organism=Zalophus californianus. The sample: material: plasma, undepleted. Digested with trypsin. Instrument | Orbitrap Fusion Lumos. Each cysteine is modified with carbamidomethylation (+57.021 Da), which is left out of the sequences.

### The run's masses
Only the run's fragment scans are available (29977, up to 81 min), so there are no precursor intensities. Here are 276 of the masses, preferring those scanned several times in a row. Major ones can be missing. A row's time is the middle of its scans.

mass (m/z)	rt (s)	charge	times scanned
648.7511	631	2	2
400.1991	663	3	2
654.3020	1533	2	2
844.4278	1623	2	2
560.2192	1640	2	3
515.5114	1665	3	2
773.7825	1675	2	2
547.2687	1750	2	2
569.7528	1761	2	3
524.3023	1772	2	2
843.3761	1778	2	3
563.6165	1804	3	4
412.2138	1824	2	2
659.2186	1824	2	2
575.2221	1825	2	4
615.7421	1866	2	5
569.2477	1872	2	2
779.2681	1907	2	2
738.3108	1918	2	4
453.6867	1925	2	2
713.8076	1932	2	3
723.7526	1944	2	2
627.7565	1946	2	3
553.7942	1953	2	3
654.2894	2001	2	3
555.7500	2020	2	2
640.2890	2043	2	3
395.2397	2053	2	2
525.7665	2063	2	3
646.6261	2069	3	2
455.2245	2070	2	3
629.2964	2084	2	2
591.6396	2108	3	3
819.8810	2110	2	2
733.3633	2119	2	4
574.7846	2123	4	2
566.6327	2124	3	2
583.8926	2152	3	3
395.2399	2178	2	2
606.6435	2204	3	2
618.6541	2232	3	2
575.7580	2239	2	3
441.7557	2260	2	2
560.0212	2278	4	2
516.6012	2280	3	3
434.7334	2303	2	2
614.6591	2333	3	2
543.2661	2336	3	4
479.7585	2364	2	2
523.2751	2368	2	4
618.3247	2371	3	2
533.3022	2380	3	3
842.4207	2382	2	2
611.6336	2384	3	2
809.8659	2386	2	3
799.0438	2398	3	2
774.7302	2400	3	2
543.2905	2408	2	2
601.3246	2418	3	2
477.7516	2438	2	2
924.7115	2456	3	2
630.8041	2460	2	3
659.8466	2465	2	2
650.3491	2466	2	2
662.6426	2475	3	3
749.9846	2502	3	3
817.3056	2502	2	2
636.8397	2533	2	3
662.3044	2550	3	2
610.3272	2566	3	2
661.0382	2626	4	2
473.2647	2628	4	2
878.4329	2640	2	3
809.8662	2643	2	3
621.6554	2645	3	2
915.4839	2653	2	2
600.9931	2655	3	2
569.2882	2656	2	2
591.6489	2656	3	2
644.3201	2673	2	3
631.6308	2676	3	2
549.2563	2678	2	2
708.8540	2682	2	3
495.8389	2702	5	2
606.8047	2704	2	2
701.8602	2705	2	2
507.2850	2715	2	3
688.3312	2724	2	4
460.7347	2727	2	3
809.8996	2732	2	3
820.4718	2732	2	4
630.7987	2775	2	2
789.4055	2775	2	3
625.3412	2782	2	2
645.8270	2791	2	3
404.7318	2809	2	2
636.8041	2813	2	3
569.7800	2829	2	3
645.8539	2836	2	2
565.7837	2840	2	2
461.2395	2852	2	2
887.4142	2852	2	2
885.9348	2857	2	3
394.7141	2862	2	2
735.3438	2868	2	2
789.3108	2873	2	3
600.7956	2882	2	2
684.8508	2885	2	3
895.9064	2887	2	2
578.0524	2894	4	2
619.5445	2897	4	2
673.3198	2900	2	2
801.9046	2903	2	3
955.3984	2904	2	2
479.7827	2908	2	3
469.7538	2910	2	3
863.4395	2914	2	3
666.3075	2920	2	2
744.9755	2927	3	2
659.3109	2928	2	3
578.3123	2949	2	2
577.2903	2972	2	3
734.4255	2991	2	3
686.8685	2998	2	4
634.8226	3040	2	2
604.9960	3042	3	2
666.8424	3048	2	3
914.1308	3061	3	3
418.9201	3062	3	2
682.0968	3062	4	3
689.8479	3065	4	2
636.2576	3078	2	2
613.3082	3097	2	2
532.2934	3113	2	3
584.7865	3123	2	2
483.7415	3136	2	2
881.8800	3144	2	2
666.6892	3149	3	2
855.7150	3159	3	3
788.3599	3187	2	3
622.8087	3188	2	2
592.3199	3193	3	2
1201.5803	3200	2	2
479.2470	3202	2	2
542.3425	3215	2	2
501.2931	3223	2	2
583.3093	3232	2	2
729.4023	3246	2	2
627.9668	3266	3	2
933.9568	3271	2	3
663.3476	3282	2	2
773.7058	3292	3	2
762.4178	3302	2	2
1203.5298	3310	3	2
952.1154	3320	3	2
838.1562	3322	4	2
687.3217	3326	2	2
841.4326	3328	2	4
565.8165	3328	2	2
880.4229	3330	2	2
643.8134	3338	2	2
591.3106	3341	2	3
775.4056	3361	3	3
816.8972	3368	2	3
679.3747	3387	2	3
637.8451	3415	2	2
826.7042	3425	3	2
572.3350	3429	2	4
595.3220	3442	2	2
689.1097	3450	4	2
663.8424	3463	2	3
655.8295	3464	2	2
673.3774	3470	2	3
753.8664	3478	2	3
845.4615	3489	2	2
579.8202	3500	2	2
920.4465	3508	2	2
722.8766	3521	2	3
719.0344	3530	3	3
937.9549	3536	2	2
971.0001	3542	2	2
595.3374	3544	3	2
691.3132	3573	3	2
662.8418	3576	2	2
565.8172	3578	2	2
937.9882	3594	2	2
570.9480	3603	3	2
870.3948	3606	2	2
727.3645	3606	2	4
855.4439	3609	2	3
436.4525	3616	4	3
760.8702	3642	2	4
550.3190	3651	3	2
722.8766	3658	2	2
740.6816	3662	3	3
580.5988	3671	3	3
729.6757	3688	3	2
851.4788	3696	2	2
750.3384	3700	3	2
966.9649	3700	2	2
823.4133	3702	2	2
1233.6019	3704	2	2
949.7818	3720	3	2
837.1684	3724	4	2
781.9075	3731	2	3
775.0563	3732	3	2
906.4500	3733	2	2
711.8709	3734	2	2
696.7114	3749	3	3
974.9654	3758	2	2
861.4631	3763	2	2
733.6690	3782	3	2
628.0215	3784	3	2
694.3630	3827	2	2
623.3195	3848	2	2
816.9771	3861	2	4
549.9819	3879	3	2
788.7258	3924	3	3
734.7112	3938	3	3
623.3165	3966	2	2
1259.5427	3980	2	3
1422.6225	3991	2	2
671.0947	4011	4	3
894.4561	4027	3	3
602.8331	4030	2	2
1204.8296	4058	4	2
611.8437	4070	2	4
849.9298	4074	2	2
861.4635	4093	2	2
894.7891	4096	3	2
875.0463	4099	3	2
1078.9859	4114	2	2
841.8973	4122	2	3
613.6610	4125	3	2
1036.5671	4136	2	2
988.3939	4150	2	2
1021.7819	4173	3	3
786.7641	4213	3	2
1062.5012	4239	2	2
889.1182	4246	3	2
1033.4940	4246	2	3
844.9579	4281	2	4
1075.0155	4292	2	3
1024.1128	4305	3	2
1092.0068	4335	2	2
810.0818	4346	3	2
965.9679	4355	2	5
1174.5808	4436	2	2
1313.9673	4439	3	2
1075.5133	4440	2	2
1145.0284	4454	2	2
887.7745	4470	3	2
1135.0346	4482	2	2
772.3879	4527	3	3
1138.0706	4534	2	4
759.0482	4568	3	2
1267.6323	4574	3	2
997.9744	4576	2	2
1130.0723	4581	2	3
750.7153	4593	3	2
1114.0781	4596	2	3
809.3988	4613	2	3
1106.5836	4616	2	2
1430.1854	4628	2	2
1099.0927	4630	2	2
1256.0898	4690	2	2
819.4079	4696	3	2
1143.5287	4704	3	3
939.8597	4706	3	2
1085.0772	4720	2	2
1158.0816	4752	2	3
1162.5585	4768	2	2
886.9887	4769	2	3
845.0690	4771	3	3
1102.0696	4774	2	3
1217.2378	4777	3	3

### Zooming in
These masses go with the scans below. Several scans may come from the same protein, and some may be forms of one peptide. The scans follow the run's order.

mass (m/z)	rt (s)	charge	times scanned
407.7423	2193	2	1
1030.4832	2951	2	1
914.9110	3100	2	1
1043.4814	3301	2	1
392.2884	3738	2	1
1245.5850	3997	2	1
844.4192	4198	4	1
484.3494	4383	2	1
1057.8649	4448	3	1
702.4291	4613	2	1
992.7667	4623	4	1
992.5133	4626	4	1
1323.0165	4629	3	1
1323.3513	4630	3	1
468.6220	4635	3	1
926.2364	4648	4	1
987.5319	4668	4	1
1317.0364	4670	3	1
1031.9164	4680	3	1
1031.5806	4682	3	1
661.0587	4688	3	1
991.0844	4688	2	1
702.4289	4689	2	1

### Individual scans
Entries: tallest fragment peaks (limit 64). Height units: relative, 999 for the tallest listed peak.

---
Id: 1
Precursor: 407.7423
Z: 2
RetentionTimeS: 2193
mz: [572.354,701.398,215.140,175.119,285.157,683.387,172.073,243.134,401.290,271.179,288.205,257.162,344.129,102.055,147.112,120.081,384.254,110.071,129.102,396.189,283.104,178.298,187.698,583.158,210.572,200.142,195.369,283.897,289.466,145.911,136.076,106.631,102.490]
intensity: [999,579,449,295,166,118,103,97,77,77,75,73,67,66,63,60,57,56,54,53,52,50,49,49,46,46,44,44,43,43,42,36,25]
First choice: LEGNLLR (confidence 98%)
What each peak is: 102.06 -> imm. E, 172.07 -> GN internal, 175.12 -> y1+, 215.14 -> a2+, 243.13 -> b2+, 271.18 -> y2-NH3+, 285.16 -> GNL internal, 288.21 -> y2+, 396.19 -> b4-H2O+, 401.29 -> y3+, 572.35 -> y5+, 683.39 -> y6-H2O+, 701.40 -> y6+

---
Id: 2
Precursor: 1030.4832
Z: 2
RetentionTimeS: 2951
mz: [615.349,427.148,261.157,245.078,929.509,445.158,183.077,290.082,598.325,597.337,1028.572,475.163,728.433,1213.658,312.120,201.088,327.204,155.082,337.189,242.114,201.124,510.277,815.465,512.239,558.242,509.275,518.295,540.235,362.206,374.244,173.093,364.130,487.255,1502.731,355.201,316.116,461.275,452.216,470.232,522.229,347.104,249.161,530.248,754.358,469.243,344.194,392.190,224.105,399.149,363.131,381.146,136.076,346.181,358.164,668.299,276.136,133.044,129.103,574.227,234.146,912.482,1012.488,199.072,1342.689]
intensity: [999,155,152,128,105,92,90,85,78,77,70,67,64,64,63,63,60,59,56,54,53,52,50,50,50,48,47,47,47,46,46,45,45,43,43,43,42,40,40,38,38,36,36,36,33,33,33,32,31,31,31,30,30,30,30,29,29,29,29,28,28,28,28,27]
First choice: EAEDICEGQVNSLPGSINK (confidence 99%)
What each peak is: 129.10 -> y1-H2O+, 133.04 -> imm. C(cam), 155.08 -> PG internal, 173.09 -> a2+, 183.08 -> b2-H2O+, 201.09 -> b2+, 201.12 -> SL internal, 224.11 -> PGS-H2O internal, 242.11 -> PGS internal, 245.08 -> ED internal, 261.16 -> y2+, 290.08 -> CE internal, 312.12 -> b3-H2O+, 316.12 -> AED internal, 347.10 -> CEG internal, 355.20 -> SLPG internal, 358.16 -> EDI internal, 374.24 -> y3+, 427.15 -> b4-H2O+, 445.16 -> b4+, 461.28 -> y4+, 469.24 -> PGSIN internal, 475.16 -> CEGQ internal, 518.30 -> y5+, 530.25 -> a5+, 540.24 -> b5-H2O+, 558.24 -> b5+, 597.34 -> y6-H2O+, 598.33 -> y6-NH3+, 615.35 -> y6+, 728.43 -> y7+, 815.47 -> y8+, 912.48 -> y9-NH3+, 929.51 -> y9+, 1028.57 -> y10+, 1213.66 -> y12+, 1342.69 -> y13+, 1502.73 -> y14+

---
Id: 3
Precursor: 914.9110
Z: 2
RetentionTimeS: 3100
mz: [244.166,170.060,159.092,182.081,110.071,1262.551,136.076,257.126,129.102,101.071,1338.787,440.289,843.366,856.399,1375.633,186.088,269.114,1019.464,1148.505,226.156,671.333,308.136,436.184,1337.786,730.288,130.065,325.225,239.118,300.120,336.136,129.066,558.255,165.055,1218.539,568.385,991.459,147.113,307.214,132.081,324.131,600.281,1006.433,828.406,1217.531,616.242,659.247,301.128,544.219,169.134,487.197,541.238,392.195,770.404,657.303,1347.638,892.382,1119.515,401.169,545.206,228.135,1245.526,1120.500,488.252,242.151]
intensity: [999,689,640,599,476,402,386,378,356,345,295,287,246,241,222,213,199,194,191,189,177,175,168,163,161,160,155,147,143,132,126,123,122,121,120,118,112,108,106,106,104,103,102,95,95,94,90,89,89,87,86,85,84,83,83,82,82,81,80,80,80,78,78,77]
First choice: AGQYLADHYENLQGSY (confidence 99%)
What each peak is: 101.07 -> a2+, 110.07 -> imm. H, 129.07 -> b2+, 136.08 -> imm. Y, 182.08 -> y1+, 257.13 -> b3+, 269.11 -> y2+, 324.13 -> ADH internal, 436.18 -> y4-H2O+, 487.20 -> ADHY internal, 544.22 -> HYEN internal, 828.41 -> a8+, 856.40 -> b8+, 1019.46 -> b9+, 1148.51 -> b10+, 1245.53 -> b11-NH3+, 1262.55 -> b11+, 1347.64 -> a12+, 1375.63 -> b12+

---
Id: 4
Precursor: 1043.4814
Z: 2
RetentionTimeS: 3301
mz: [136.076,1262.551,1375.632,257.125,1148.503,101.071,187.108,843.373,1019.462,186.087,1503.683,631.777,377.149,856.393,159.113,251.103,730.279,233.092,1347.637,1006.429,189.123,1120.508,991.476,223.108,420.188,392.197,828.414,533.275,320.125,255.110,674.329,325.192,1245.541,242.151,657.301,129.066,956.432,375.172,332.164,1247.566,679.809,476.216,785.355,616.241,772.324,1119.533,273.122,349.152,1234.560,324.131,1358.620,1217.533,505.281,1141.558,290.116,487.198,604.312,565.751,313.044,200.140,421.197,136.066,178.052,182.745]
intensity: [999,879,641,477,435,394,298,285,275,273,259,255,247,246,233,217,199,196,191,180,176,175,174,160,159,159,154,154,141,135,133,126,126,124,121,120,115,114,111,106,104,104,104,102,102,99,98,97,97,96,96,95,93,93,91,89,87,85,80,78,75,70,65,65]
Against scan 3, the neutral mass is about 257.14 Da heavier. The peaks in common include that scan's b2+, b3+, b8+, b9+, b10+, b11+ and b12+.
First choice: AGQYLADHYENLQGSYSVA (confidence 99%)
What each peak is: 101.07 -> a2+, 129.07 -> b2+, 136.08 -> imm. Y, 159.11 -> SV-CO internal, 186.09 -> GQ internal, 187.11 -> SV internal, 189.12 -> y2+, 223.11 -> SY-CO internal, 233.09 -> SY-H2O internal, 242.15 -> LQ internal, 251.10 -> SY internal, 255.11 -> QGS-H2O internal, 257.13 -> b3+, 273.12 -> QGS internal, 324.13 -> ADH internal, 349.15 -> GQY internal, 420.19 -> b4+, 487.20 -> ADHY internal, 505.28 -> a5+, 533.28 -> b5+, 565.75 -> b10-H2O++, 604.31 -> b6+, 631.78 -> b11++, 679.81 -> b12-NH3++, 856.39 -> b8+, 1019.46 -> b9+, 1120.51 -> a10+, 1148.50 -> b10+, 1262.55 -> b11+, 1347.64 -> a12+, 1358.62 -> b12-NH3+, 1375.63 -> b12+, 1503.68 -> b13+

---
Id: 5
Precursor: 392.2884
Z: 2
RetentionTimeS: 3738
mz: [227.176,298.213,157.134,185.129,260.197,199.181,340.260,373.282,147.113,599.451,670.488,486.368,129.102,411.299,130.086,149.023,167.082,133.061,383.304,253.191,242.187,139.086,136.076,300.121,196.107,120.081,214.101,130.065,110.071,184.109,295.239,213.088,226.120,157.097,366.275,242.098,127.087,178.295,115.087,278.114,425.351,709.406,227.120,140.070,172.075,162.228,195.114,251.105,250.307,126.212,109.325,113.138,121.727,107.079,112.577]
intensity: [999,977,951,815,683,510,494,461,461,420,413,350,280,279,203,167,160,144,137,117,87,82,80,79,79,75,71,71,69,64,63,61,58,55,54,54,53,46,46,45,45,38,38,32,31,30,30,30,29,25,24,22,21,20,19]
First choice: LALLLLK (confidence 99%)
What each peak is: 129.10 -> y1-H2O+, 130.09 -> y1-NH3+, 147.11 -> y1+, 157.13 -> a2+, 185.13 -> b2+, 199.18 -> LL-CO internal, 227.18 -> LL internal, 242.19 -> y2-H2O+, 260.20 -> y2+, 298.21 -> b3+, 340.26 -> LLL internal, 373.28 -> y3+, 383.30 -> a4+, 411.30 -> b4+, 486.37 -> y4+, 599.45 -> y5+, 670.49 -> y6+

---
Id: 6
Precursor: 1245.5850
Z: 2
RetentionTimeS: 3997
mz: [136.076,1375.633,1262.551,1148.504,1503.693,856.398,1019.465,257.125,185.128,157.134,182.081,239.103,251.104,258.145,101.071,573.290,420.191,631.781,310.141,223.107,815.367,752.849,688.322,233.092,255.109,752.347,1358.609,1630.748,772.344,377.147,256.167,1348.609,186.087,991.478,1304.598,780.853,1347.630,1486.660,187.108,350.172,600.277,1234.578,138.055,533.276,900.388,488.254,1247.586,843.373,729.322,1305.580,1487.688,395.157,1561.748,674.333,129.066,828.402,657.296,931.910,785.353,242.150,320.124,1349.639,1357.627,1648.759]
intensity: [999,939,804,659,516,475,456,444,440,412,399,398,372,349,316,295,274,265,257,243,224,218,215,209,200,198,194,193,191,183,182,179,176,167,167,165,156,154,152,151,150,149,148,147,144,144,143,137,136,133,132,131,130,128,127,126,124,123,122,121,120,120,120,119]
Relative to scan 4, the neutral mass is about 404.21 Da heavier. Shared peaks include that scan's b5+, b8+, b9+, b10+, b11+, b11++, b12+ and b13+.
First choice: AGQYLADHYENLQGSYSVAIAGY (confidence 99%)
What each peak is: 101.07 -> a2+, 129.07 -> b2+, 136.08 -> imm. Y, 157.13 -> LA-CO internal, 182.08 -> y1+, 185.13 -> LA internal, 186.09 -> GQ internal, 187.11 -> SV internal, 223.11 -> SY-CO internal, 233.09 -> SY-H2O internal, 239.10 -> y2+, 242.15 -> LQ internal, 251.10 -> SY internal, 256.17 -> AIA internal, 257.13 -> b3+, 258.15 -> SVA internal, 310.14 -> y3+, 350.17 -> YSV internal, 395.16 -> GSYS internal, 420.19 -> b4+, 533.28 -> b5+, 631.78 -> b11++, 688.32 -> b12++, 752.35 -> b13++, 752.85 -> b13++ M+1, 772.34 -> b14-NH3++, 780.85 -> b14++, 815.37 -> b15-H2O++, 828.40 -> a8+, 856.40 -> b8+, 1019.47 -> b9+, 1148.50 -> b10+, 1262.55 -> b11+, 1347.63 -> a12+, 1357.63 -> b12-H2O+, 1358.61 -> b12-NH3+, 1375.63 -> b12+, 1486.66 -> b13-NH3+, 1503.69 -> b13+

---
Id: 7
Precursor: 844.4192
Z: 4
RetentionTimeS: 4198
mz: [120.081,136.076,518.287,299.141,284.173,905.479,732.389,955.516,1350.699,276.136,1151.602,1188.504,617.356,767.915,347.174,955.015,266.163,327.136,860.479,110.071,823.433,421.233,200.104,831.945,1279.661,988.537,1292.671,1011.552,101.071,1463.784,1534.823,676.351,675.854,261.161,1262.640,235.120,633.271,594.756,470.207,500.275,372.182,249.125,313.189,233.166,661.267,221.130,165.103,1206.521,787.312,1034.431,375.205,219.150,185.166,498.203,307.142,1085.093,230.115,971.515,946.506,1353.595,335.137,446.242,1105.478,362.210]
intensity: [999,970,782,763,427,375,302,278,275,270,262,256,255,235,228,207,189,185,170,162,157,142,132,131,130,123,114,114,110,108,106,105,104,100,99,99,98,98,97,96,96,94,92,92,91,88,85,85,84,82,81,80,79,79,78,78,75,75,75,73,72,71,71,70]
First choice: YYGGGYGSTQATFLVFQALAQYQKDVPHHK (confidence 99%)
What each peak is: 101.07 -> imm. Q, 110.07 -> imm. H, 120.08 -> imm. F, 136.08 -> imm. Y, 200.10 -> QA internal, 221.13 -> TF-CO internal, 230.12 -> TQ internal, 233.17 -> FL-CO internal, 235.12 -> PH internal, 249.13 -> TF internal, 261.16 -> FL internal, 266.16 -> y2-H2O+, 276.14 -> FQ internal, 284.17 -> y2+, 299.14 -> a2+, 313.19 -> QAL internal, 327.14 -> b2+, 335.14 -> YGGG internal, 347.17 -> FQA internal, 362.21 -> TFL internal, 372.18 -> PHH internal, 375.21 -> VFQ internal, 421.23 -> y3+, 446.24 -> VFQA internal, 470.21 -> a5+, 498.20 -> b5+, 500.28 -> y4-H2O+, 518.29 -> y4+, 617.36 -> y5+, 633.27 -> a6+, 661.27 -> b6+, 675.85 -> y11++, 676.35 -> y11++ M+1, 732.39 -> y6+, 767.92 -> y13++, 787.31 -> b8-H2O+, 823.43 -> y14-NH3++, 831.95 -> y14++, 860.48 -> y7+, 905.48 -> y15++, 946.51 -> y16-NH3++, 955.02 -> y16++, 955.52 -> y16++ M+1, 971.52 -> y8-NH3+, 988.54 -> y8+, 1011.55 -> y17++, 1034.43 -> b10+, 1085.09 -> y18++, 1151.60 -> y9+, 1188.50 -> b12-H2O+, 1206.52 -> b12+, 1262.64 -> y10-NH3+, 1279.66 -> y10+, 1350.70 -> y11+, 1353.60 -> b13+, 1463.78 -> y12+, 1534.82 -> y13+

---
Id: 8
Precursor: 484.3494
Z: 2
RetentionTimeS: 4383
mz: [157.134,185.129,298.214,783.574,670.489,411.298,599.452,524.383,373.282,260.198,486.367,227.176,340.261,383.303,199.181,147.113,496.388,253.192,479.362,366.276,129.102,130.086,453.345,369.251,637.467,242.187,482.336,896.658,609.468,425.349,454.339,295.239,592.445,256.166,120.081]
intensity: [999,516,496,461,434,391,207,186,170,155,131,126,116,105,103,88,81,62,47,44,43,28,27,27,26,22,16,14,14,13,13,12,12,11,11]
Relative to scan 5, the neutral mass is about 184.12 Da heavier. Shared peaks include scan 5's y1+, y2+, y3+, y4+, y5+ and y6+. Shifted by that mass: scan 5's b2+ to 369.25 (b4+ here), b3+ to 482.34 (b5+ here).
First choice: ALLALLLLK (confidence 99%)
What each peak is: 129.10 -> y1-H2O+, 130.09 -> y1-NH3+, 147.11 -> y1+, 157.13 -> a2+, 185.13 -> b2+, 199.18 -> LL-CO internal, 227.18 -> LL internal, 242.19 -> y2-H2O+, 260.20 -> y2+, 298.21 -> b3+, 340.26 -> LLL internal, 369.25 -> b4+, 373.28 -> y3+, 411.30 -> LLAL internal, 453.35 -> LLLL internal, 454.34 -> a5+, 482.34 -> b5+, 486.37 -> y4+, 599.45 -> y5+, 670.49 -> y6+, 783.57 -> y7+, 896.66 -> y8+

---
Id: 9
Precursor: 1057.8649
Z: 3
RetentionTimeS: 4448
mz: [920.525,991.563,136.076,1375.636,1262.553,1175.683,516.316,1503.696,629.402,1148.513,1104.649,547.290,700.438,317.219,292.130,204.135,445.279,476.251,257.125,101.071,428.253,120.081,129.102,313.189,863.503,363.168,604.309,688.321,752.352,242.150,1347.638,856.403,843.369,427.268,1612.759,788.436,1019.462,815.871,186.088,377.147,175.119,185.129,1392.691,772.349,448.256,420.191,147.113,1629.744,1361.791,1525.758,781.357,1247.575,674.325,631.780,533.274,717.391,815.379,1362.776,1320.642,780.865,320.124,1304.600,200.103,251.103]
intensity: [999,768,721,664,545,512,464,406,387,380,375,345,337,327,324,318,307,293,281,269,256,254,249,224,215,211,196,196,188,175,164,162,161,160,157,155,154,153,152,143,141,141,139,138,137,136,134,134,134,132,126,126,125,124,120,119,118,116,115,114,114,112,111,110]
Compared with scan 6, this peptide measures about 681.42 Da heavier. The peaks in common include that scan's b10+, b11+, b11++, b12+, b12++, b13+, b13++ and b14++. Moved by the same mass: that scan's y1+ to 863.50 (y8+ here), y2+ to 920.53 (y9+ here), y3+ to 991.56 (y10+ here).
First choice: AGQYLADHYENLQGSYSVAIAGYALAQLGK (confidence 99%)
What each peak is: 101.07 -> a2+, 129.10 -> y1-H2O+, 136.08 -> imm. Y, 147.11 -> y1+, 185.13 -> LA internal, 186.09 -> GQ internal, 200.10 -> AQ internal, 204.14 -> y2+, 242.15 -> LQ internal, 251.10 -> SY internal, 257.13 -> b3+, 292.13 -> QY internal, 313.19 -> LAQ internal, 317.22 -> y3+, 363.17 -> AGYA internal, 420.19 -> b4+, 427.27 -> y4-H2O+, 428.25 -> y4-NH3+, 445.28 -> y4+, 476.25 -> QYLA internal, 516.32 -> y5+, 533.27 -> b5+, 604.31 -> b6+, 629.40 -> y6+, 631.78 -> b11++, 688.32 -> b12++, 700.44 -> y7+, 752.35 -> b13++, 772.35 -> b14-NH3++, 780.87 -> b14++, 815.38 -> b15-H2O++, 815.87 -> b15-NH3++, 856.40 -> b8+, 863.50 -> y8+, 920.53 -> y9+, 991.56 -> y10+, 1019.46 -> b9+, 1104.65 -> y11+, 1148.51 -> b10+, 1175.68 -> y12+, 1262.55 -> b11+, 1347.64 -> a12+, 1361.79 -> y14+, 1375.64 -> b12+, 1503.70 -> b13+, 1629.74 -> b15-H2O+

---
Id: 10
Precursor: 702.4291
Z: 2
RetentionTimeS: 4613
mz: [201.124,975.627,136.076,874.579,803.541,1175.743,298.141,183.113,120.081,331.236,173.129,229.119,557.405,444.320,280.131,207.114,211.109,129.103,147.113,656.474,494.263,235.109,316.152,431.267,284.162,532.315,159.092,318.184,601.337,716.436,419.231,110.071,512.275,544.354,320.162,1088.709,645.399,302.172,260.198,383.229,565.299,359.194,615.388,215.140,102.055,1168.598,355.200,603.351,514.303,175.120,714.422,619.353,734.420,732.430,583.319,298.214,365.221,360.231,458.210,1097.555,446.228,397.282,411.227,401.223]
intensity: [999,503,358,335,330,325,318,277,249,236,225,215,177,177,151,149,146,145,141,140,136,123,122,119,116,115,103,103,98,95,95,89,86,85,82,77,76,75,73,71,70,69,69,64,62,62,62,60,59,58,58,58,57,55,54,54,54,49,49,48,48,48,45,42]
First choice: EVSLTAFVLIALK (confidence 99%)
What each peak is: 102.06 -> a1+, 120.08 -> imm. F, 129.10 -> y1-H2O+, 147.11 -> y1+, 201.12 -> a2+, 211.11 -> b2-H2O+, 215.14 -> LT internal, 229.12 -> b2+, 260.20 -> y2+, 284.16 -> SLT-H2O internal, 298.14 -> b3-H2O+, 298.21 -> LIA internal, 302.17 -> SLT internal, 316.15 -> b3+, 318.18 -> AFV internal, 320.16 -> TAF internal, 331.24 -> y3+, 360.23 -> FVL internal, 397.28 -> VLIA internal, 411.23 -> b4-H2O+, 419.23 -> TAFV internal, 431.27 -> AFVL internal, 444.32 -> y4+, 512.28 -> b5-H2O+, 557.41 -> y5+, 656.47 -> y6+, 803.54 -> y7+, 874.58 -> y8+, 975.63 -> y9+, 1088.71 -> y10+, 1175.74 -> y11+

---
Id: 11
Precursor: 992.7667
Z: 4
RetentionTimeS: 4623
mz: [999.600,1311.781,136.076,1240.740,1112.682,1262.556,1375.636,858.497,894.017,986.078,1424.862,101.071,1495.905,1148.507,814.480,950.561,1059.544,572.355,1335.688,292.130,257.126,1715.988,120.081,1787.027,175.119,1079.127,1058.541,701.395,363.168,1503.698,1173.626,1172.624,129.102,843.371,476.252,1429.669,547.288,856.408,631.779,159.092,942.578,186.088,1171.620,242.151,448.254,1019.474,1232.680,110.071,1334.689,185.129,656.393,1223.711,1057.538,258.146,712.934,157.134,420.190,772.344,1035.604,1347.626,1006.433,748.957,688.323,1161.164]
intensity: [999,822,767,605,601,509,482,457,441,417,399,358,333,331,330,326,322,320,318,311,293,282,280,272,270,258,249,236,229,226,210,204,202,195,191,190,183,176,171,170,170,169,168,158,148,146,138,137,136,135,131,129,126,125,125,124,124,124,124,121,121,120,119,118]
First choice: AGQYLADHYENLQGSYSVAIAGYALAQLGKLEGNLLR as its M+1 isotope (confidence 99%)
What each peak is: 101.07 -> a2+, 110.07 -> imm. H, 136.08 -> imm. Y, 157.13 -> LA-CO internal, 175.12 -> y1+, 185.13 -> LA internal, 186.09 -> GQ internal, 242.15 -> LQ internal, 257.13 -> b3+, 258.15 -> SVA internal, 292.13 -> QY internal, 363.17 -> AGYA internal, 420.19 -> b4+, 476.25 -> QYLA internal, 572.36 -> y5+, 631.78 -> b11++, 656.39 -> y12++, 688.32 -> b12++, 701.40 -> y6+, 712.93 -> y13++, 772.34 -> b14-NH3++, 814.48 -> y7+, 856.41 -> b8+, 858.50 -> y16++, 894.02 -> y17++, 942.58 -> y8+, 950.56 -> y18++, 986.08 -> y19++, 999.60 -> y9+, 1035.60 -> y20++, 1079.13 -> y21++, 1112.68 -> y10+, 1148.51 -> b10+, 1223.71 -> y11-NH3+, 1232.68 -> y24++, 1240.74 -> y11+, 1262.56 -> b11+, 1311.78 -> y12+, 1375.64 -> b12+, 1424.86 -> y13+, 1495.91 -> y14+, 1503.70 -> b13+, 1715.99 -> y16+, 1787.03 -> y17+

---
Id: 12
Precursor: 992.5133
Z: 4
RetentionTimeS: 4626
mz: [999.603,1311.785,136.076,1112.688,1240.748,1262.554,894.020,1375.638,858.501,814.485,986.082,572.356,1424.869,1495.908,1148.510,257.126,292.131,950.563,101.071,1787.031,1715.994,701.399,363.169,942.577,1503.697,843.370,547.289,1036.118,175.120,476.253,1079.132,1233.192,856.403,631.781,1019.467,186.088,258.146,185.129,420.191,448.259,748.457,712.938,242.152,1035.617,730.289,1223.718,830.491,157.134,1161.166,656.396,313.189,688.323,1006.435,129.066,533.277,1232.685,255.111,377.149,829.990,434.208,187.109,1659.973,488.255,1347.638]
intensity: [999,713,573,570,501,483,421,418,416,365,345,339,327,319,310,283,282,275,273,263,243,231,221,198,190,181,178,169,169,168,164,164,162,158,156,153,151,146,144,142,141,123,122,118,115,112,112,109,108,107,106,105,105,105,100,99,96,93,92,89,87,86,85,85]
Against scan 9, the neutral mass is about 795.45 Da heavier. The peaks in common include scan 9's b8+, b9+, b10+, b11+, b11++, b12+, b12++ and b13+. Moved by the same mass: scan 9's y1+ to 942.58 (y8+ here), y2+ to 999.60 (y9+ here), y3+ to 1112.69 (y10+ here), y4+ to 1240.75 (y11+ here), y5+ to 1311.79 (y12+ here).
First choice: AGQYLADHYENLQGSYSVAIAGYALAQLGKLEGNLLR (confidence 99%)
What each peak is: 101.07 -> a2+, 129.07 -> b2+, 136.08 -> imm. Y, 157.13 -> LA-CO internal, 175.12 -> y1+, 185.13 -> LA internal, 186.09 -> GQ internal, 187.11 -> SV internal, 242.15 -> LQ internal, 257.13 -> b3+, 258.15 -> SVA internal, 292.13 -> QY internal, 313.19 -> LAQ internal, 363.17 -> AGYA internal, 420.19 -> b4+, 476.25 -> QYLA internal, 533.28 -> b5+, 572.36 -> y5+, 631.78 -> b11++, 656.40 -> y12++, 688.32 -> b12++, 701.40 -> y6+, 712.94 -> y13++, 748.46 -> y14++, 814.49 -> y7+, 829.99 -> y15++, 830.49 -> y15++ M+1, 856.40 -> b8+, 858.50 -> y16++, 894.02 -> y17++, 942.58 -> y8+, 950.56 -> y18++, 986.08 -> y19++, 999.60 -> y9+, 1019.47 -> b9+, 1035.62 -> y20++, 1036.12 -> y20++ M+1, 1079.13 -> y21++, 1112.69 -> y10+, 1148.51 -> b10+, 1223.72 -> y11-NH3+, 1232.69 -> y24++, 1233.19 -> y24++ M+1, 1240.75 -> y11+, 1262.55 -> b11+, 1311.79 -> y12+, 1347.64 -> a12+, 1375.64 -> b12+, 1424.87 -> y13+, 1495.91 -> y14+, 1503.70 -> b13+, 1715.99 -> y16+, 1787.03 -> y17+

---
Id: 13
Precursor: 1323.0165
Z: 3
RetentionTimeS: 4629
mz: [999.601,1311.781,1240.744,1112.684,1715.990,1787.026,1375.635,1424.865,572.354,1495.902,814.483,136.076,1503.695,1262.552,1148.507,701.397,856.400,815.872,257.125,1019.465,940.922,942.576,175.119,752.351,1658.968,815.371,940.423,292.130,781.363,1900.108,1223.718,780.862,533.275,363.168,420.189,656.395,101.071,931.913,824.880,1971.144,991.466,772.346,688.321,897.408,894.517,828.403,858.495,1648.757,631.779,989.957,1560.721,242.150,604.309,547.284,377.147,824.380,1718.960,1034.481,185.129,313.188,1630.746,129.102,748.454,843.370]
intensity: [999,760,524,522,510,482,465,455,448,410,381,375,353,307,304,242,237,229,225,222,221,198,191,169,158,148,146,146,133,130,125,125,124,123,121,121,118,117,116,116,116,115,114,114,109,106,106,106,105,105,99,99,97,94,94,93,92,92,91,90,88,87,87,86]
Same neutral mass as scan 12, in a different charge state and at about the same time. Shared peaks include scan 12's y12+, y12++, y13+, y14+, y14++, y16+, y16++ and y17+.
First choice: AGQYLADHYENLQGSYSVAIAGYALAQLGKLEGNLLR (confidence 99%)
What each peak is: 101.07 -> a2+, 136.08 -> imm. Y, 175.12 -> y1+, 185.13 -> LA internal, 242.15 -> LQ internal, 257.13 -> b3+, 292.13 -> QY internal, 313.19 -> LAQ internal, 363.17 -> AGYA internal, 420.19 -> b4+, 533.28 -> b5+, 572.35 -> y5+, 604.31 -> b6+, 631.78 -> b11++, 656.40 -> y12++, 688.32 -> b12++, 701.40 -> y6+, 748.45 -> y14++, 752.35 -> b13++, 772.35 -> b14-NH3++, 780.86 -> b14++, 781.36 -> b14++ M+1, 814.48 -> y7+, 815.37 -> b15-H2O++, 815.87 -> b15-NH3++, 824.38 -> b15++, 824.88 -> b15++ M+1, 828.40 -> a8+, 856.40 -> b8+, 858.50 -> y16++, 940.42 -> b17-H2O++, 940.92 -> b17-H2O++ M+1, 942.58 -> y8+, 989.96 -> b18-H2O++, 991.47 -> a9+, 999.60 -> y9+, 1019.47 -> b9+, 1034.48 -> b19++, 1112.68 -> y10+, 1148.51 -> b10+, 1223.72 -> y11-NH3+, 1240.74 -> y11+, 1262.55 -> b11+, 1311.78 -> y12+, 1375.64 -> b12+, 1424.87 -> y13+, 1495.90 -> y14+, 1503.70 -> b13+, 1560.72 -> b14+, 1658.97 -> y15+, 1715.99 -> y16+, 1787.03 -> y17+, 1900.11 -> y18+, 1971.14 -> y19+

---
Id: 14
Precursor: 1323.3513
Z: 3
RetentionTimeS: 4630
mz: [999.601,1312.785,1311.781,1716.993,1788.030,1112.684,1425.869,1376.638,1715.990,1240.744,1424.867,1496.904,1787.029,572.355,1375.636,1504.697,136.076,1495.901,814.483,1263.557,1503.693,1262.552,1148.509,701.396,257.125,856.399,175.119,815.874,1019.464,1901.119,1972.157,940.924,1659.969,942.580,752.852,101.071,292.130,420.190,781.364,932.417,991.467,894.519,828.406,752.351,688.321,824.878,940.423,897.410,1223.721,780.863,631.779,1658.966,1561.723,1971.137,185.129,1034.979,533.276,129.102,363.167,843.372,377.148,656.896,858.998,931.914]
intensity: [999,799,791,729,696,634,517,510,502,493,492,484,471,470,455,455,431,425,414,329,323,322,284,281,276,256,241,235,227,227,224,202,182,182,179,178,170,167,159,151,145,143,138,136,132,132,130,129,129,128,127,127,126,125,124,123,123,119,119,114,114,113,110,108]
First choice: AGQYLADHYENLQGSYSVAIAGYALAQLGKLEGNLLR as its M+1 isotope (confidence 99%)
What each peak is: 101.07 -> a2+, 136.08 -> imm. Y, 175.12 -> y1+, 185.13 -> LA internal, 257.13 -> b3+, 292.13 -> QY internal, 363.17 -> AGYA internal, 420.19 -> b4+, 533.28 -> b5+, 572.36 -> y5+, 631.78 -> b11++, 688.32 -> b12++, 701.40 -> y6+, 752.35 -> b13++, 752.85 -> b13++ M+1, 780.86 -> b14++, 781.36 -> b14++ M+1, 814.48 -> y7+, 828.41 -> a8+, 856.40 -> b8+, 940.42 -> b17-H2O++, 940.92 -> b17-H2O++ M+1, 942.58 -> y8+, 991.47 -> a9+, 999.60 -> y9+, 1019.46 -> b9+, 1112.68 -> y10+, 1148.51 -> b10+, 1223.72 -> y11-NH3+, 1240.74 -> y11+, 1262.55 -> b11+, 1263.56 -> b11+ M+1, 1311.78 -> y12+, 1312.79 -> y12+ M+1, 1375.64 -> b12+, 1376.64 -> b12+ M+1, 1424.87 -> y13+, 1425.87 -> y13+ M+1, 1495.90 -> y14+, 1496.90 -> y14+ M+1, 1503.69 -> b13+, 1504.70 -> b13+ M+1, 1658.97 -> y15+, 1659.97 -> y15+ M+1, 1715.99 -> y16+, 1716.99 -> y16+ M+1, 1787.03 -> y17+, 1788.03 -> y17+ M+1, 1971.14 -> y19+

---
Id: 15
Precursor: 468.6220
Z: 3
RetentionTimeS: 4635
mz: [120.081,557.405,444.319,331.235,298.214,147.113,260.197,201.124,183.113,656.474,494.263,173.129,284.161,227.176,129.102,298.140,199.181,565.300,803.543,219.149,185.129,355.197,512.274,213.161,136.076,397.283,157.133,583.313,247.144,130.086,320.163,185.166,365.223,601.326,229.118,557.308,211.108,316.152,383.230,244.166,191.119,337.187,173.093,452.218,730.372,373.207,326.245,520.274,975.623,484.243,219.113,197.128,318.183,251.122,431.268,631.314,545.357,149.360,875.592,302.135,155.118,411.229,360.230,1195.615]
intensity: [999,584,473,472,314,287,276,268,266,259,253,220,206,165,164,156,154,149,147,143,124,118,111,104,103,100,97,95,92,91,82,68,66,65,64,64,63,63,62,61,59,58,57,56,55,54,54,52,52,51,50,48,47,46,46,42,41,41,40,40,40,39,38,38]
Same neutral mass as scan 10, in a different charge state and at about the same time. Recurring here: that scan's y1+, y2+, y3+, y4+, y5+, y6+, y7+ and y9+.
First choice: EVSLTAFVLIALK (confidence 99%)
What each peak is: 120.08 -> imm. F, 129.10 -> y1-H2O+, 130.09 -> y1-NH3+, 147.11 -> y1+, 157.13 -> IA-CO internal, 173.09 -> TA internal, 185.13 -> IA internal, 185.17 -> VL-CO internal, 191.12 -> AF-CO internal, 199.18 -> LI-CO internal, 201.12 -> a2+, 211.11 -> b2-H2O+, 213.16 -> VL internal, 219.11 -> AF internal, 219.15 -> FV-CO internal, 227.18 -> LI internal, 229.12 -> b2+, 247.14 -> FV internal, 260.20 -> y2+, 298.14 -> b3-H2O+, 298.21 -> LIA internal, 316.15 -> b3+, 318.18 -> AFV internal, 320.16 -> TAF internal, 326.25 -> VLI internal, 331.24 -> y3+, 360.23 -> FVL internal, 373.21 -> SLTA internal, 397.28 -> VLIA internal, 411.23 -> b4-H2O+, 431.27 -> AFVL internal, 444.32 -> y4+, 512.27 -> b5-H2O+, 557.41 -> y5+, 583.31 -> b6-H2O+, 601.33 -> b6+, 656.47 -> y6+, 730.37 -> b7-H2O+, 803.54 -> y7+, 975.62 -> y9+

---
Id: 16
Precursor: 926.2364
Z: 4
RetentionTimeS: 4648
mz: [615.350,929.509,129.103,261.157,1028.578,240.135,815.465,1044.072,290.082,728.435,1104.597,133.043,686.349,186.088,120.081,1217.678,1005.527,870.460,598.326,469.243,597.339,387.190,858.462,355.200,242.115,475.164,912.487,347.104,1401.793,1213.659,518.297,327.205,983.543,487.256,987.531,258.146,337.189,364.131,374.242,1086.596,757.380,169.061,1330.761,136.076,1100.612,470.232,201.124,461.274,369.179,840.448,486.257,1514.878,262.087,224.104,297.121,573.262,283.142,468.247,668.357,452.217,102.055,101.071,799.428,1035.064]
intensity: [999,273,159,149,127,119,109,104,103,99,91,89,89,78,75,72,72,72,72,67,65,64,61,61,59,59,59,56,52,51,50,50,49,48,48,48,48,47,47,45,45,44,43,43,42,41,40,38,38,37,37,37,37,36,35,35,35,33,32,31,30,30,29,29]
Compared with scan 2, the neutral mass is about 1641.96 Da heavier. Recurring here: scan 2's y4+, y5+, y6+, y7+, y8+, y9+, y10+ and y12+.
First choice: EKEVSLTAFVLIALKEAEDICEGQVNSLPGSINK (confidence 99%)
What each peak is: 101.07 -> imm. Q, 102.06 -> a1+, 120.08 -> imm. F, 129.10 -> y1-H2O+, 133.04 -> imm. C(cam), 186.09 -> GQ internal, 201.12 -> SL internal, 224.10 -> PGS-H2O internal, 240.14 -> b2-H2O+, 242.12 -> PGS internal, 258.15 -> b2+, 261.16 -> y2+, 262.09 -> CE-CO internal, 290.08 -> CE internal, 347.10 -> CEG internal, 355.20 -> SLPG internal, 369.18 -> b3-H2O+, 374.24 -> y3+, 387.19 -> b3+, 461.27 -> y4+, 468.25 -> b4-H2O+, 469.24 -> PGSIN internal, 475.16 -> CEGQ internal, 486.26 -> b4+, 518.30 -> y5+, 597.34 -> y6-H2O+, 598.33 -> y6-NH3+, 615.35 -> y6+, 728.44 -> y7+, 815.47 -> y8+, 840.45 -> b8-H2O+, 858.46 -> b8+, 912.49 -> y9-NH3+, 929.51 -> y9+, 1005.53 -> b9+, 1028.58 -> y10+, 1035.06 -> b19-H2O++, 1044.07 -> b19++, 1086.60 -> b10-H2O+, 1100.61 -> b20++, 1104.60 -> b10+, 1213.66 -> y12+, 1217.68 -> b11+, 1330.76 -> b12+, 1401.79 -> b13+, 1514.88 -> b14+

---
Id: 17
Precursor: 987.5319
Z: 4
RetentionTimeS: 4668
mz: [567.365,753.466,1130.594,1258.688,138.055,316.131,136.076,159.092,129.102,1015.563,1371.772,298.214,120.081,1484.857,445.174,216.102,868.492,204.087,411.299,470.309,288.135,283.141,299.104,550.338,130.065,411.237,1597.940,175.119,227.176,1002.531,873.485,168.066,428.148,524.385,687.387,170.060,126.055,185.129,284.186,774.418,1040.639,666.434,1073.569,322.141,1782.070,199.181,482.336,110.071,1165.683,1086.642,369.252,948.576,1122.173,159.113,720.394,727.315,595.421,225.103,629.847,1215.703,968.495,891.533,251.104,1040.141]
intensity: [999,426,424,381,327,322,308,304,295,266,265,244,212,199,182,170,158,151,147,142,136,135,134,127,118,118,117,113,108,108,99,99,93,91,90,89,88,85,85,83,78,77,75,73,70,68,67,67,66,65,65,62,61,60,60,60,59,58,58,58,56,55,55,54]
First choice: WEEPGQKLYSVEATSYALLALLLLKDFDSVPPVVR (confidence 99%)
What each peak is: 120.08 -> imm. F, 136.08 -> imm. Y, 159.09 -> imm. W, 175.12 -> y1+, 185.13 -> AL internal, 199.18 -> LL-CO internal, 227.18 -> LL internal, 251.10 -> YS internal, 283.14 -> PGQ internal, 284.19 -> y5++, 288.14 -> a2+, 298.21 -> ALL internal, 316.13 -> b2+, 322.14 -> SYA internal, 369.25 -> ALLA internal, 411.24 -> PGQK internal, 411.30 -> LLAL internal, 445.17 -> b3+, 470.31 -> y4+, 550.34 -> y5-NH3+, 567.37 -> y5+, 629.85 -> y11++, 666.43 -> y6+, 687.39 -> PGQKLY internal, 727.32 -> b6+, 753.47 -> y7+, 868.49 -> y8+, 891.53 -> y16++, 968.50 -> b8+, 1015.56 -> y9+, 1040.14 -> y19++, 1040.64 -> y19++ M+1, 1130.59 -> y10+, 1215.70 -> y22++, 1258.69 -> y11+, 1371.77 -> y12+, 1484.86 -> y13+, 1597.94 -> y14+, 1782.07 -> y16+

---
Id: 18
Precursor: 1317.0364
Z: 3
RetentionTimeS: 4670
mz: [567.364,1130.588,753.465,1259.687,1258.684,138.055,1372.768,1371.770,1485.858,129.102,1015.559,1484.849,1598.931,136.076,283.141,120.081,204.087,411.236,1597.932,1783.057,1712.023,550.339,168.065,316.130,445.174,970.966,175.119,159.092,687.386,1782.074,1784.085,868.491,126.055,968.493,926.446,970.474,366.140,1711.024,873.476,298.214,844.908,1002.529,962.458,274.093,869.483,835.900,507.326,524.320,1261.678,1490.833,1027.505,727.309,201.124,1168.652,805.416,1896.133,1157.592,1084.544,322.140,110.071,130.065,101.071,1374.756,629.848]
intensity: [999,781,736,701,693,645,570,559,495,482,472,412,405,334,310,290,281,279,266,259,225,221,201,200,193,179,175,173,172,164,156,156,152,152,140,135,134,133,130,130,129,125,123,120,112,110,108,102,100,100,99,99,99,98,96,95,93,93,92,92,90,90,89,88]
First choice: WEEPGQKLYSVEATSYALLALLLLKDFDSVPPVVR as its M+2 isotope (confidence 85%) or something else (confidence 15%)
What each peak is: 101.07 -> imm. Q, 120.08 -> imm. F, 136.08 -> imm. Y, 159.09 -> imm. W, 175.12 -> y1+, 283.14 -> PGQ internal, 298.21 -> ALL internal, 316.13 -> b2+, 322.14 -> SYA internal, 411.24 -> PGQK internal, 445.17 -> b3+, 524.32 -> PGQKL internal, 550.34 -> y5-NH3+, 567.36 -> y5+, 629.85 -> y11++, 687.39 -> PGQKLY internal, 727.31 -> b6+, 753.47 -> y7+, 868.49 -> y8+, 968.49 -> b8+, 1015.56 -> y9+, 1130.59 -> y10+, 1258.68 -> y11+, 1259.69 -> y11+ M+1, 1371.77 -> y12+, 1372.77 -> y12+ M+1, 1484.85 -> y13+, 1485.86 -> y13+ M+1, 1597.93 -> y14+, 1598.93 -> y14+ M+1, 1711.02 -> y15+, 1712.02 -> y15+ M+1, 1782.07 -> y16+

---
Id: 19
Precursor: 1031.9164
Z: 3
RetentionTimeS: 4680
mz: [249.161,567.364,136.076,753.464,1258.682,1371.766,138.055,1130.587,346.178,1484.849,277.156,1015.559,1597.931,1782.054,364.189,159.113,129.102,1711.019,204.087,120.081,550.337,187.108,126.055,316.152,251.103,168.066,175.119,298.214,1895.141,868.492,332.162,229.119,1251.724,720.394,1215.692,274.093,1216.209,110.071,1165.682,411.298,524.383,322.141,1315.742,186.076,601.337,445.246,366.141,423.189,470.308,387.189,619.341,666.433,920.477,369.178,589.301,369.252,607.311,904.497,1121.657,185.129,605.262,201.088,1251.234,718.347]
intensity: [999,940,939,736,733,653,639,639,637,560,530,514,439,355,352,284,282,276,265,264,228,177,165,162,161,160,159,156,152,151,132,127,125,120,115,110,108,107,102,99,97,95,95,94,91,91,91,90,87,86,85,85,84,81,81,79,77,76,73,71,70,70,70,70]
First choice: LYSVEATSYALLALLLLKDFDSVPPVVR as its M+1 isotope (confidence 99%)
What each peak is: 120.08 -> imm. F, 136.08 -> imm. Y, 159.11 -> SV-CO internal, 175.12 -> y1+, 185.13 -> AL internal, 187.11 -> SV internal, 201.09 -> EA internal, 229.12 -> VE internal, 249.16 -> a2+, 251.10 -> YS internal, 277.16 -> b2+, 298.21 -> ALL internal, 316.15 -> SVE internal, 322.14 -> SYA internal, 346.18 -> b3-H2O+, 364.19 -> b3+, 369.25 -> ALLA internal, 387.19 -> SVEA internal, 411.30 -> LLAL internal, 423.19 -> ATSY internal, 445.25 -> b4-H2O+, 470.31 -> y4+, 550.34 -> y5-NH3+, 567.36 -> y5+, 666.43 -> y6+, 753.46 -> y7+, 868.49 -> y8+, 1015.56 -> y9+, 1121.66 -> y20++, 1130.59 -> y10+, 1251.23 -> y23++, 1258.68 -> y11+, 1315.74 -> y24++, 1371.77 -> y12+, 1484.85 -> y13+, 1597.93 -> y14+, 1711.02 -> y15+, 1782.05 -> y16+, 1895.14 -> y17+

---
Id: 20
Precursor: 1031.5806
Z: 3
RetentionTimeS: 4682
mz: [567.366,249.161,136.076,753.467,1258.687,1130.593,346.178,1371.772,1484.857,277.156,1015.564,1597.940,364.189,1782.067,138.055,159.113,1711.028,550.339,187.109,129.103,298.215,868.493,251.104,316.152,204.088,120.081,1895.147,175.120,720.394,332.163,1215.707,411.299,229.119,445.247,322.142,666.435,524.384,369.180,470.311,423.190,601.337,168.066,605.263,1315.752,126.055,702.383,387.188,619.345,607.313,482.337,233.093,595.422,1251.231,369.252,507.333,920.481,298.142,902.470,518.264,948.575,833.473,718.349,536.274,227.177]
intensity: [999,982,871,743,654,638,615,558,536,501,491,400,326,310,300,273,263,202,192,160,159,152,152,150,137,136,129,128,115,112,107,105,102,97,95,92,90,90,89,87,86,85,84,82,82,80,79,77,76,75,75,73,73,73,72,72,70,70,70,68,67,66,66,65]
Relative to scan 17, this peptide measures about 854.38 Da lighter. Shared peaks include scan 17's y9+, y10+, y11+, y12+, y13+, y14+, y16+ and y22++.
First choice: LYSVEATSYALLALLLLKDFDSVPPVVR (confidence 99%)
What each peak is: 120.08 -> imm. F, 136.08 -> imm. Y, 159.11 -> SV-CO internal, 175.12 -> y1+, 187.11 -> SV internal, 227.18 -> LL internal, 229.12 -> VE internal, 233.09 -> YS-H2O internal, 249.16 -> a2+, 251.10 -> YS internal, 277.16 -> b2+, 298.14 -> SVE-H2O internal, 298.22 -> ALL internal, 316.15 -> SVE internal, 322.14 -> SYA internal, 346.18 -> b3-H2O+, 364.19 -> b3+, 369.25 -> ALLA internal, 387.19 -> SVEA internal, 411.30 -> LLAL internal, 423.19 -> ATSY internal, 445.25 -> b4-H2O+, 470.31 -> y4+, 550.34 -> y5-NH3+, 567.37 -> y5+, 666.44 -> y6+, 753.47 -> y7+, 868.49 -> y8+, 1015.56 -> y9+, 1130.59 -> y10+, 1215.71 -> y22++, 1251.23 -> y23++, 1258.69 -> y11+, 1315.75 -> y24++, 1371.77 -> y12+, 1484.86 -> y13+, 1597.94 -> y14+, 1711.03 -> y15+, 1782.07 -> y16+, 1895.15 -> y17+

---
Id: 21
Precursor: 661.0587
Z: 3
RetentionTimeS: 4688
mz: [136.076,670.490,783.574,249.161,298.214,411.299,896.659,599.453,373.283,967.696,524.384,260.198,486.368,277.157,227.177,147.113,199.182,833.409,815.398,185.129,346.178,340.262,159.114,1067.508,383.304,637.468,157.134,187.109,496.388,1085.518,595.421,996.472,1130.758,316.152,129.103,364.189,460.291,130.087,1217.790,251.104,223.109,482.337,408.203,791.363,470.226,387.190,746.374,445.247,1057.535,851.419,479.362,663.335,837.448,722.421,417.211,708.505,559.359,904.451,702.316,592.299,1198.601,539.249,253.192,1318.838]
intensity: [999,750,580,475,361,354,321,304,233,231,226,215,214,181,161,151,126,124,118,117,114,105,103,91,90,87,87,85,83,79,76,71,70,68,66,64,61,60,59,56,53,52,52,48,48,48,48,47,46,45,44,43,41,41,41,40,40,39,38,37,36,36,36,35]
Against scan 8, this peptide measures about 1013.47 Da heavier. Recurring here: scan 8's y1+, y2+, y3+, y4+, y5+, y6+, y7+ and y8+. Shifted by that mass: scan 8's b2+ to 1198.60 (b11+ here).
First choice: LYSVEATSYALLALLLLK (confidence 99%)
What each peak is: 129.10 -> y1-H2O+, 130.09 -> y1-NH3+, 136.08 -> imm. Y, 147.11 -> y1+, 157.13 -> AL-CO internal, 159.11 -> SV-CO internal, 185.13 -> AL internal, 187.11 -> SV internal, 199.18 -> LL-CO internal, 223.11 -> YS-CO internal, 227.18 -> LL internal, 249.16 -> a2+, 251.10 -> YS internal, 260.20 -> y2+, 277.16 -> b2+, 298.21 -> ALL internal, 316.15 -> SVE internal, 340.26 -> LLL internal, 346.18 -> b3-H2O+, 364.19 -> b3+, 373.28 -> y3+, 387.19 -> SVEA internal, 411.30 -> LLAL internal, 445.25 -> b4-H2O+, 486.37 -> y4+, 592.30 -> b5+, 599.45 -> y5+, 663.34 -> b6+, 670.49 -> y6+, 746.37 -> b7-H2O+, 783.57 -> y7+, 833.41 -> b8-H2O+, 851.42 -> b8+, 896.66 -> y8+, 967.70 -> y9+, 996.47 -> b9-H2O+, 1067.51 -> b10-H2O+, 1085.52 -> b10+, 1130.76 -> y10+, 1198.60 -> b11+, 1217.79 -> y11+, 1318.84 -> y12+
Looks chimeric with: MDTWLYLGYDYVTALR (3+, m/z 660.66): 460.29 -> y4+, 559.36 -> y5+, 722.42 -> y6+, 837.45 -> y7+, 1057.54 -> y9+

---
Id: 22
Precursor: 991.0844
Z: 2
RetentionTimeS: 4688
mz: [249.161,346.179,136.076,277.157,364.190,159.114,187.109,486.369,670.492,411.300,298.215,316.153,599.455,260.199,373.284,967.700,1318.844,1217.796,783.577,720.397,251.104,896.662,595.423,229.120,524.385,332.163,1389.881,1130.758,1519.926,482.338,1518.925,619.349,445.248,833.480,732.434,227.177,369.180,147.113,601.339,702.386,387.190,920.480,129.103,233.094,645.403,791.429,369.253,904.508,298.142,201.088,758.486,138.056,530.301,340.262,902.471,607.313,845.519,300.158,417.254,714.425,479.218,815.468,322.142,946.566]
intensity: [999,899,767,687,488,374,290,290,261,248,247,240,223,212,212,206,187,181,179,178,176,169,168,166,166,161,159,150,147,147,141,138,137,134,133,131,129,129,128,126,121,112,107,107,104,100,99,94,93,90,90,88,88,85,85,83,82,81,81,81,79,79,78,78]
The same neutral mass as scan 21, at another charge and at about the same time. Recurring here: scan 21's y5+, y6+, y7+, y8+, y9+, y10+, y11+ and y12+.
First choice: LYSVEATSYALLALLLLK (confidence 99%)
What each peak is: 129.10 -> y1-H2O+, 136.08 -> imm. Y, 147.11 -> y1+, 159.11 -> SV-CO internal, 187.11 -> SV internal, 201.09 -> EA internal, 227.18 -> LL internal, 229.12 -> VE internal, 233.09 -> YS-H2O internal, 249.16 -> a2+, 251.10 -> YS internal, 260.20 -> y2+, 277.16 -> b2+, 298.14 -> SVE-H2O internal, 298.22 -> ALL internal, 300.16 -> VEA internal, 316.15 -> SVE internal, 322.14 -> SYA internal, 340.26 -> LLL internal, 346.18 -> b3-H2O+, 364.19 -> b3+, 369.25 -> ALLA internal, 373.28 -> y3+, 387.19 -> SVEA internal, 411.30 -> LLAL internal, 445.25 -> b4-H2O+, 479.22 -> YSVE internal, 486.37 -> y4+, 599.46 -> y5+, 670.49 -> y6+, 783.58 -> y7+, 896.66 -> y8+, 967.70 -> y9+, 1130.76 -> y10+, 1217.80 -> y11+, 1318.84 -> y12+, 1389.88 -> y13+, 1518.93 -> y14+, 1519.93 -> y14+ M+1

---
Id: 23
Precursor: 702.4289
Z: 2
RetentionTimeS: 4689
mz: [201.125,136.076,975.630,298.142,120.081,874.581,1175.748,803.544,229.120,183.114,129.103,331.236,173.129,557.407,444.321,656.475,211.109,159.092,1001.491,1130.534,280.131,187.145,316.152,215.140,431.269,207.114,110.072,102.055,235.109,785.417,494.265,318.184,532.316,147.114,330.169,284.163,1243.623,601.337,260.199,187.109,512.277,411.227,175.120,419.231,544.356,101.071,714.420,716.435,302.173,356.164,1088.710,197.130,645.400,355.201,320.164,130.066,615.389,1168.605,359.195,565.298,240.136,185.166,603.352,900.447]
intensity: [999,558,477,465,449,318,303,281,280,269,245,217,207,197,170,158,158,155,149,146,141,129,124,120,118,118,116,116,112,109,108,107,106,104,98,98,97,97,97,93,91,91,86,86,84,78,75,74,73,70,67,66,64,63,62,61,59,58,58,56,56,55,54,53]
The same precursor as scan 10. Shared peaks include scan 10's y4+, y5+, y6+, y7+, y8+, y9+, y10+ and y11+.
First choice: EVSLTAFVLIALK (confidence 99%)
What each peak is: 102.06 -> a1+, 120.08 -> imm. F, 129.10 -> y1-H2O+, 147.11 -> y1+, 187.11 -> VS internal, 187.15 -> LT-CO internal, 197.13 -> LT-H2O internal, 201.13 -> a2+, 211.11 -> b2-H2O+, 215.14 -> LT internal, 229.12 -> b2+, 260.20 -> y2+, 284.16 -> SLT-H2O internal, 298.14 -> b3-H2O+, 302.17 -> SLT internal, 316.15 -> b3+, 318.18 -> AFV internal, 320.16 -> TAF internal, 331.24 -> y3+, 411.23 -> b4-H2O+, 419.23 -> TAFV internal, 431.27 -> AFVL internal, 444.32 -> y4+, 512.28 -> b5-H2O+, 557.41 -> y5+, 656.48 -> y6+, 803.54 -> y7+, 874.58 -> y8+, 975.63 -> y9+, 1088.71 -> y10+, 1175.75 -> y11+

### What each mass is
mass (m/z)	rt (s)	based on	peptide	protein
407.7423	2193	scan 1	LEGNLLR	Complement C3 (A0A6J2C6Z1)
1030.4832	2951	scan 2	EAEDICEGQVNSLPGSINK	Complement C3 (A0A6J2C6Z1)
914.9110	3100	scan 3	AGQYLADHYENLQGSY	Complement C3 (A0A6J2C6Z1)
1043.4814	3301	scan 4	AGQYLADHYENLQGSYSVA	Complement C3 (A0A6J2C6Z1)
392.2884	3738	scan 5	LALLLLK	Complement C3 (A0A6J2C6Z1)
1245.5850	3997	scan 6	AGQYLADHYENLQGSYSVAIAGY	Complement C3 (A0A6J2C6Z1)
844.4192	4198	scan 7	YYGGGYGSTQATFLVFQALAQYQKDVPHHK	Complement C3 (A0A6J2C6Z1)
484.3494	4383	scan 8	ALLALLLLK	Complement C3 (A0A6J2C6Z1)
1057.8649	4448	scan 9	AGQYLADHYENLQGSYSVAIAGYALAQLGK	Complement C3 (A0A6J2C6Z1)
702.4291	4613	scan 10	EVSLTAFVLIALK	Complement C3 (A0A6J2C6Z1)
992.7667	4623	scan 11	AGQYLADHYENLQGSYSVAIAGYALAQLGKLEGNLLR as its M+1 isotope	Complement C3 (A0A6J2C6Z1)
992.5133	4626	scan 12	AGQYLADHYENLQGSYSVAIAGYALAQLGKLEGNLLR	Complement C3 (A0A6J2C6Z1)
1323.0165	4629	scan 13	AGQYLADHYENLQGSYSVAIAGYALAQLGKLEGNLLR	Complement C3 (A0A6J2C6Z1)
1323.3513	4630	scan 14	AGQYLADHYENLQGSYSVAIAGYALAQLGKLEGNLLR as its M+1 isotope	Complement C3 (A0A6J2C6Z1)
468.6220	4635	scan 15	EVSLTAFVLIALK	Complement C3 (A0A6J2C6Z1)
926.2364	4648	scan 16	EKEVSLTAFVLIALKEAEDICEGQVNSLPGSINK	Complement C3 (A0A6J2C6Z1)
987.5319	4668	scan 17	WEEPGQKLYSVEATSYALLALLLLKDFDSVPPVVR	Complement C3 (A0A6J2C6Z1)
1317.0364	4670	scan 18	WEEPGQKLYSVEATSYALLALLLLKDFDSVPPVVR as its M+2 isotope	Complement C3 (A0A6J2C6Z1)
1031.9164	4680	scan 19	LYSVEATSYALLALLLLKDFDSVPPVVR as its M+1 isotope	Complement C3 (A0A6J2C6Z1)
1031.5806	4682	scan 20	LYSVEATSYALLALLLLKDFDSVPPVVR	Complement C3 (A0A6J2C6Z1)
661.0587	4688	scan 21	LYSVEATSYALLALLLLK	Complement C3 (A0A6J2C6Z1)
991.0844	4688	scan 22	LYSVEATSYALLALLLLK	Complement C3 (A0A6J2C6Z1)
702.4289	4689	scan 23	EVSLTAFVLIALK	Complement C3 (A0A6J2C6Z1)

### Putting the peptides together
- Scans 1, 2, 3, 4, 5, 6, 7, 8, 9, 10, 11, 12, 13, 14, 15, 16, 17, 18, 19, 20, 21, 22 and 23: 15 peptides of Complement C3 (C3, A0A6J2C6Z1). These scans cover residues 1137-1207, 1219-1253 and 1260-1289 of its 1661 residues.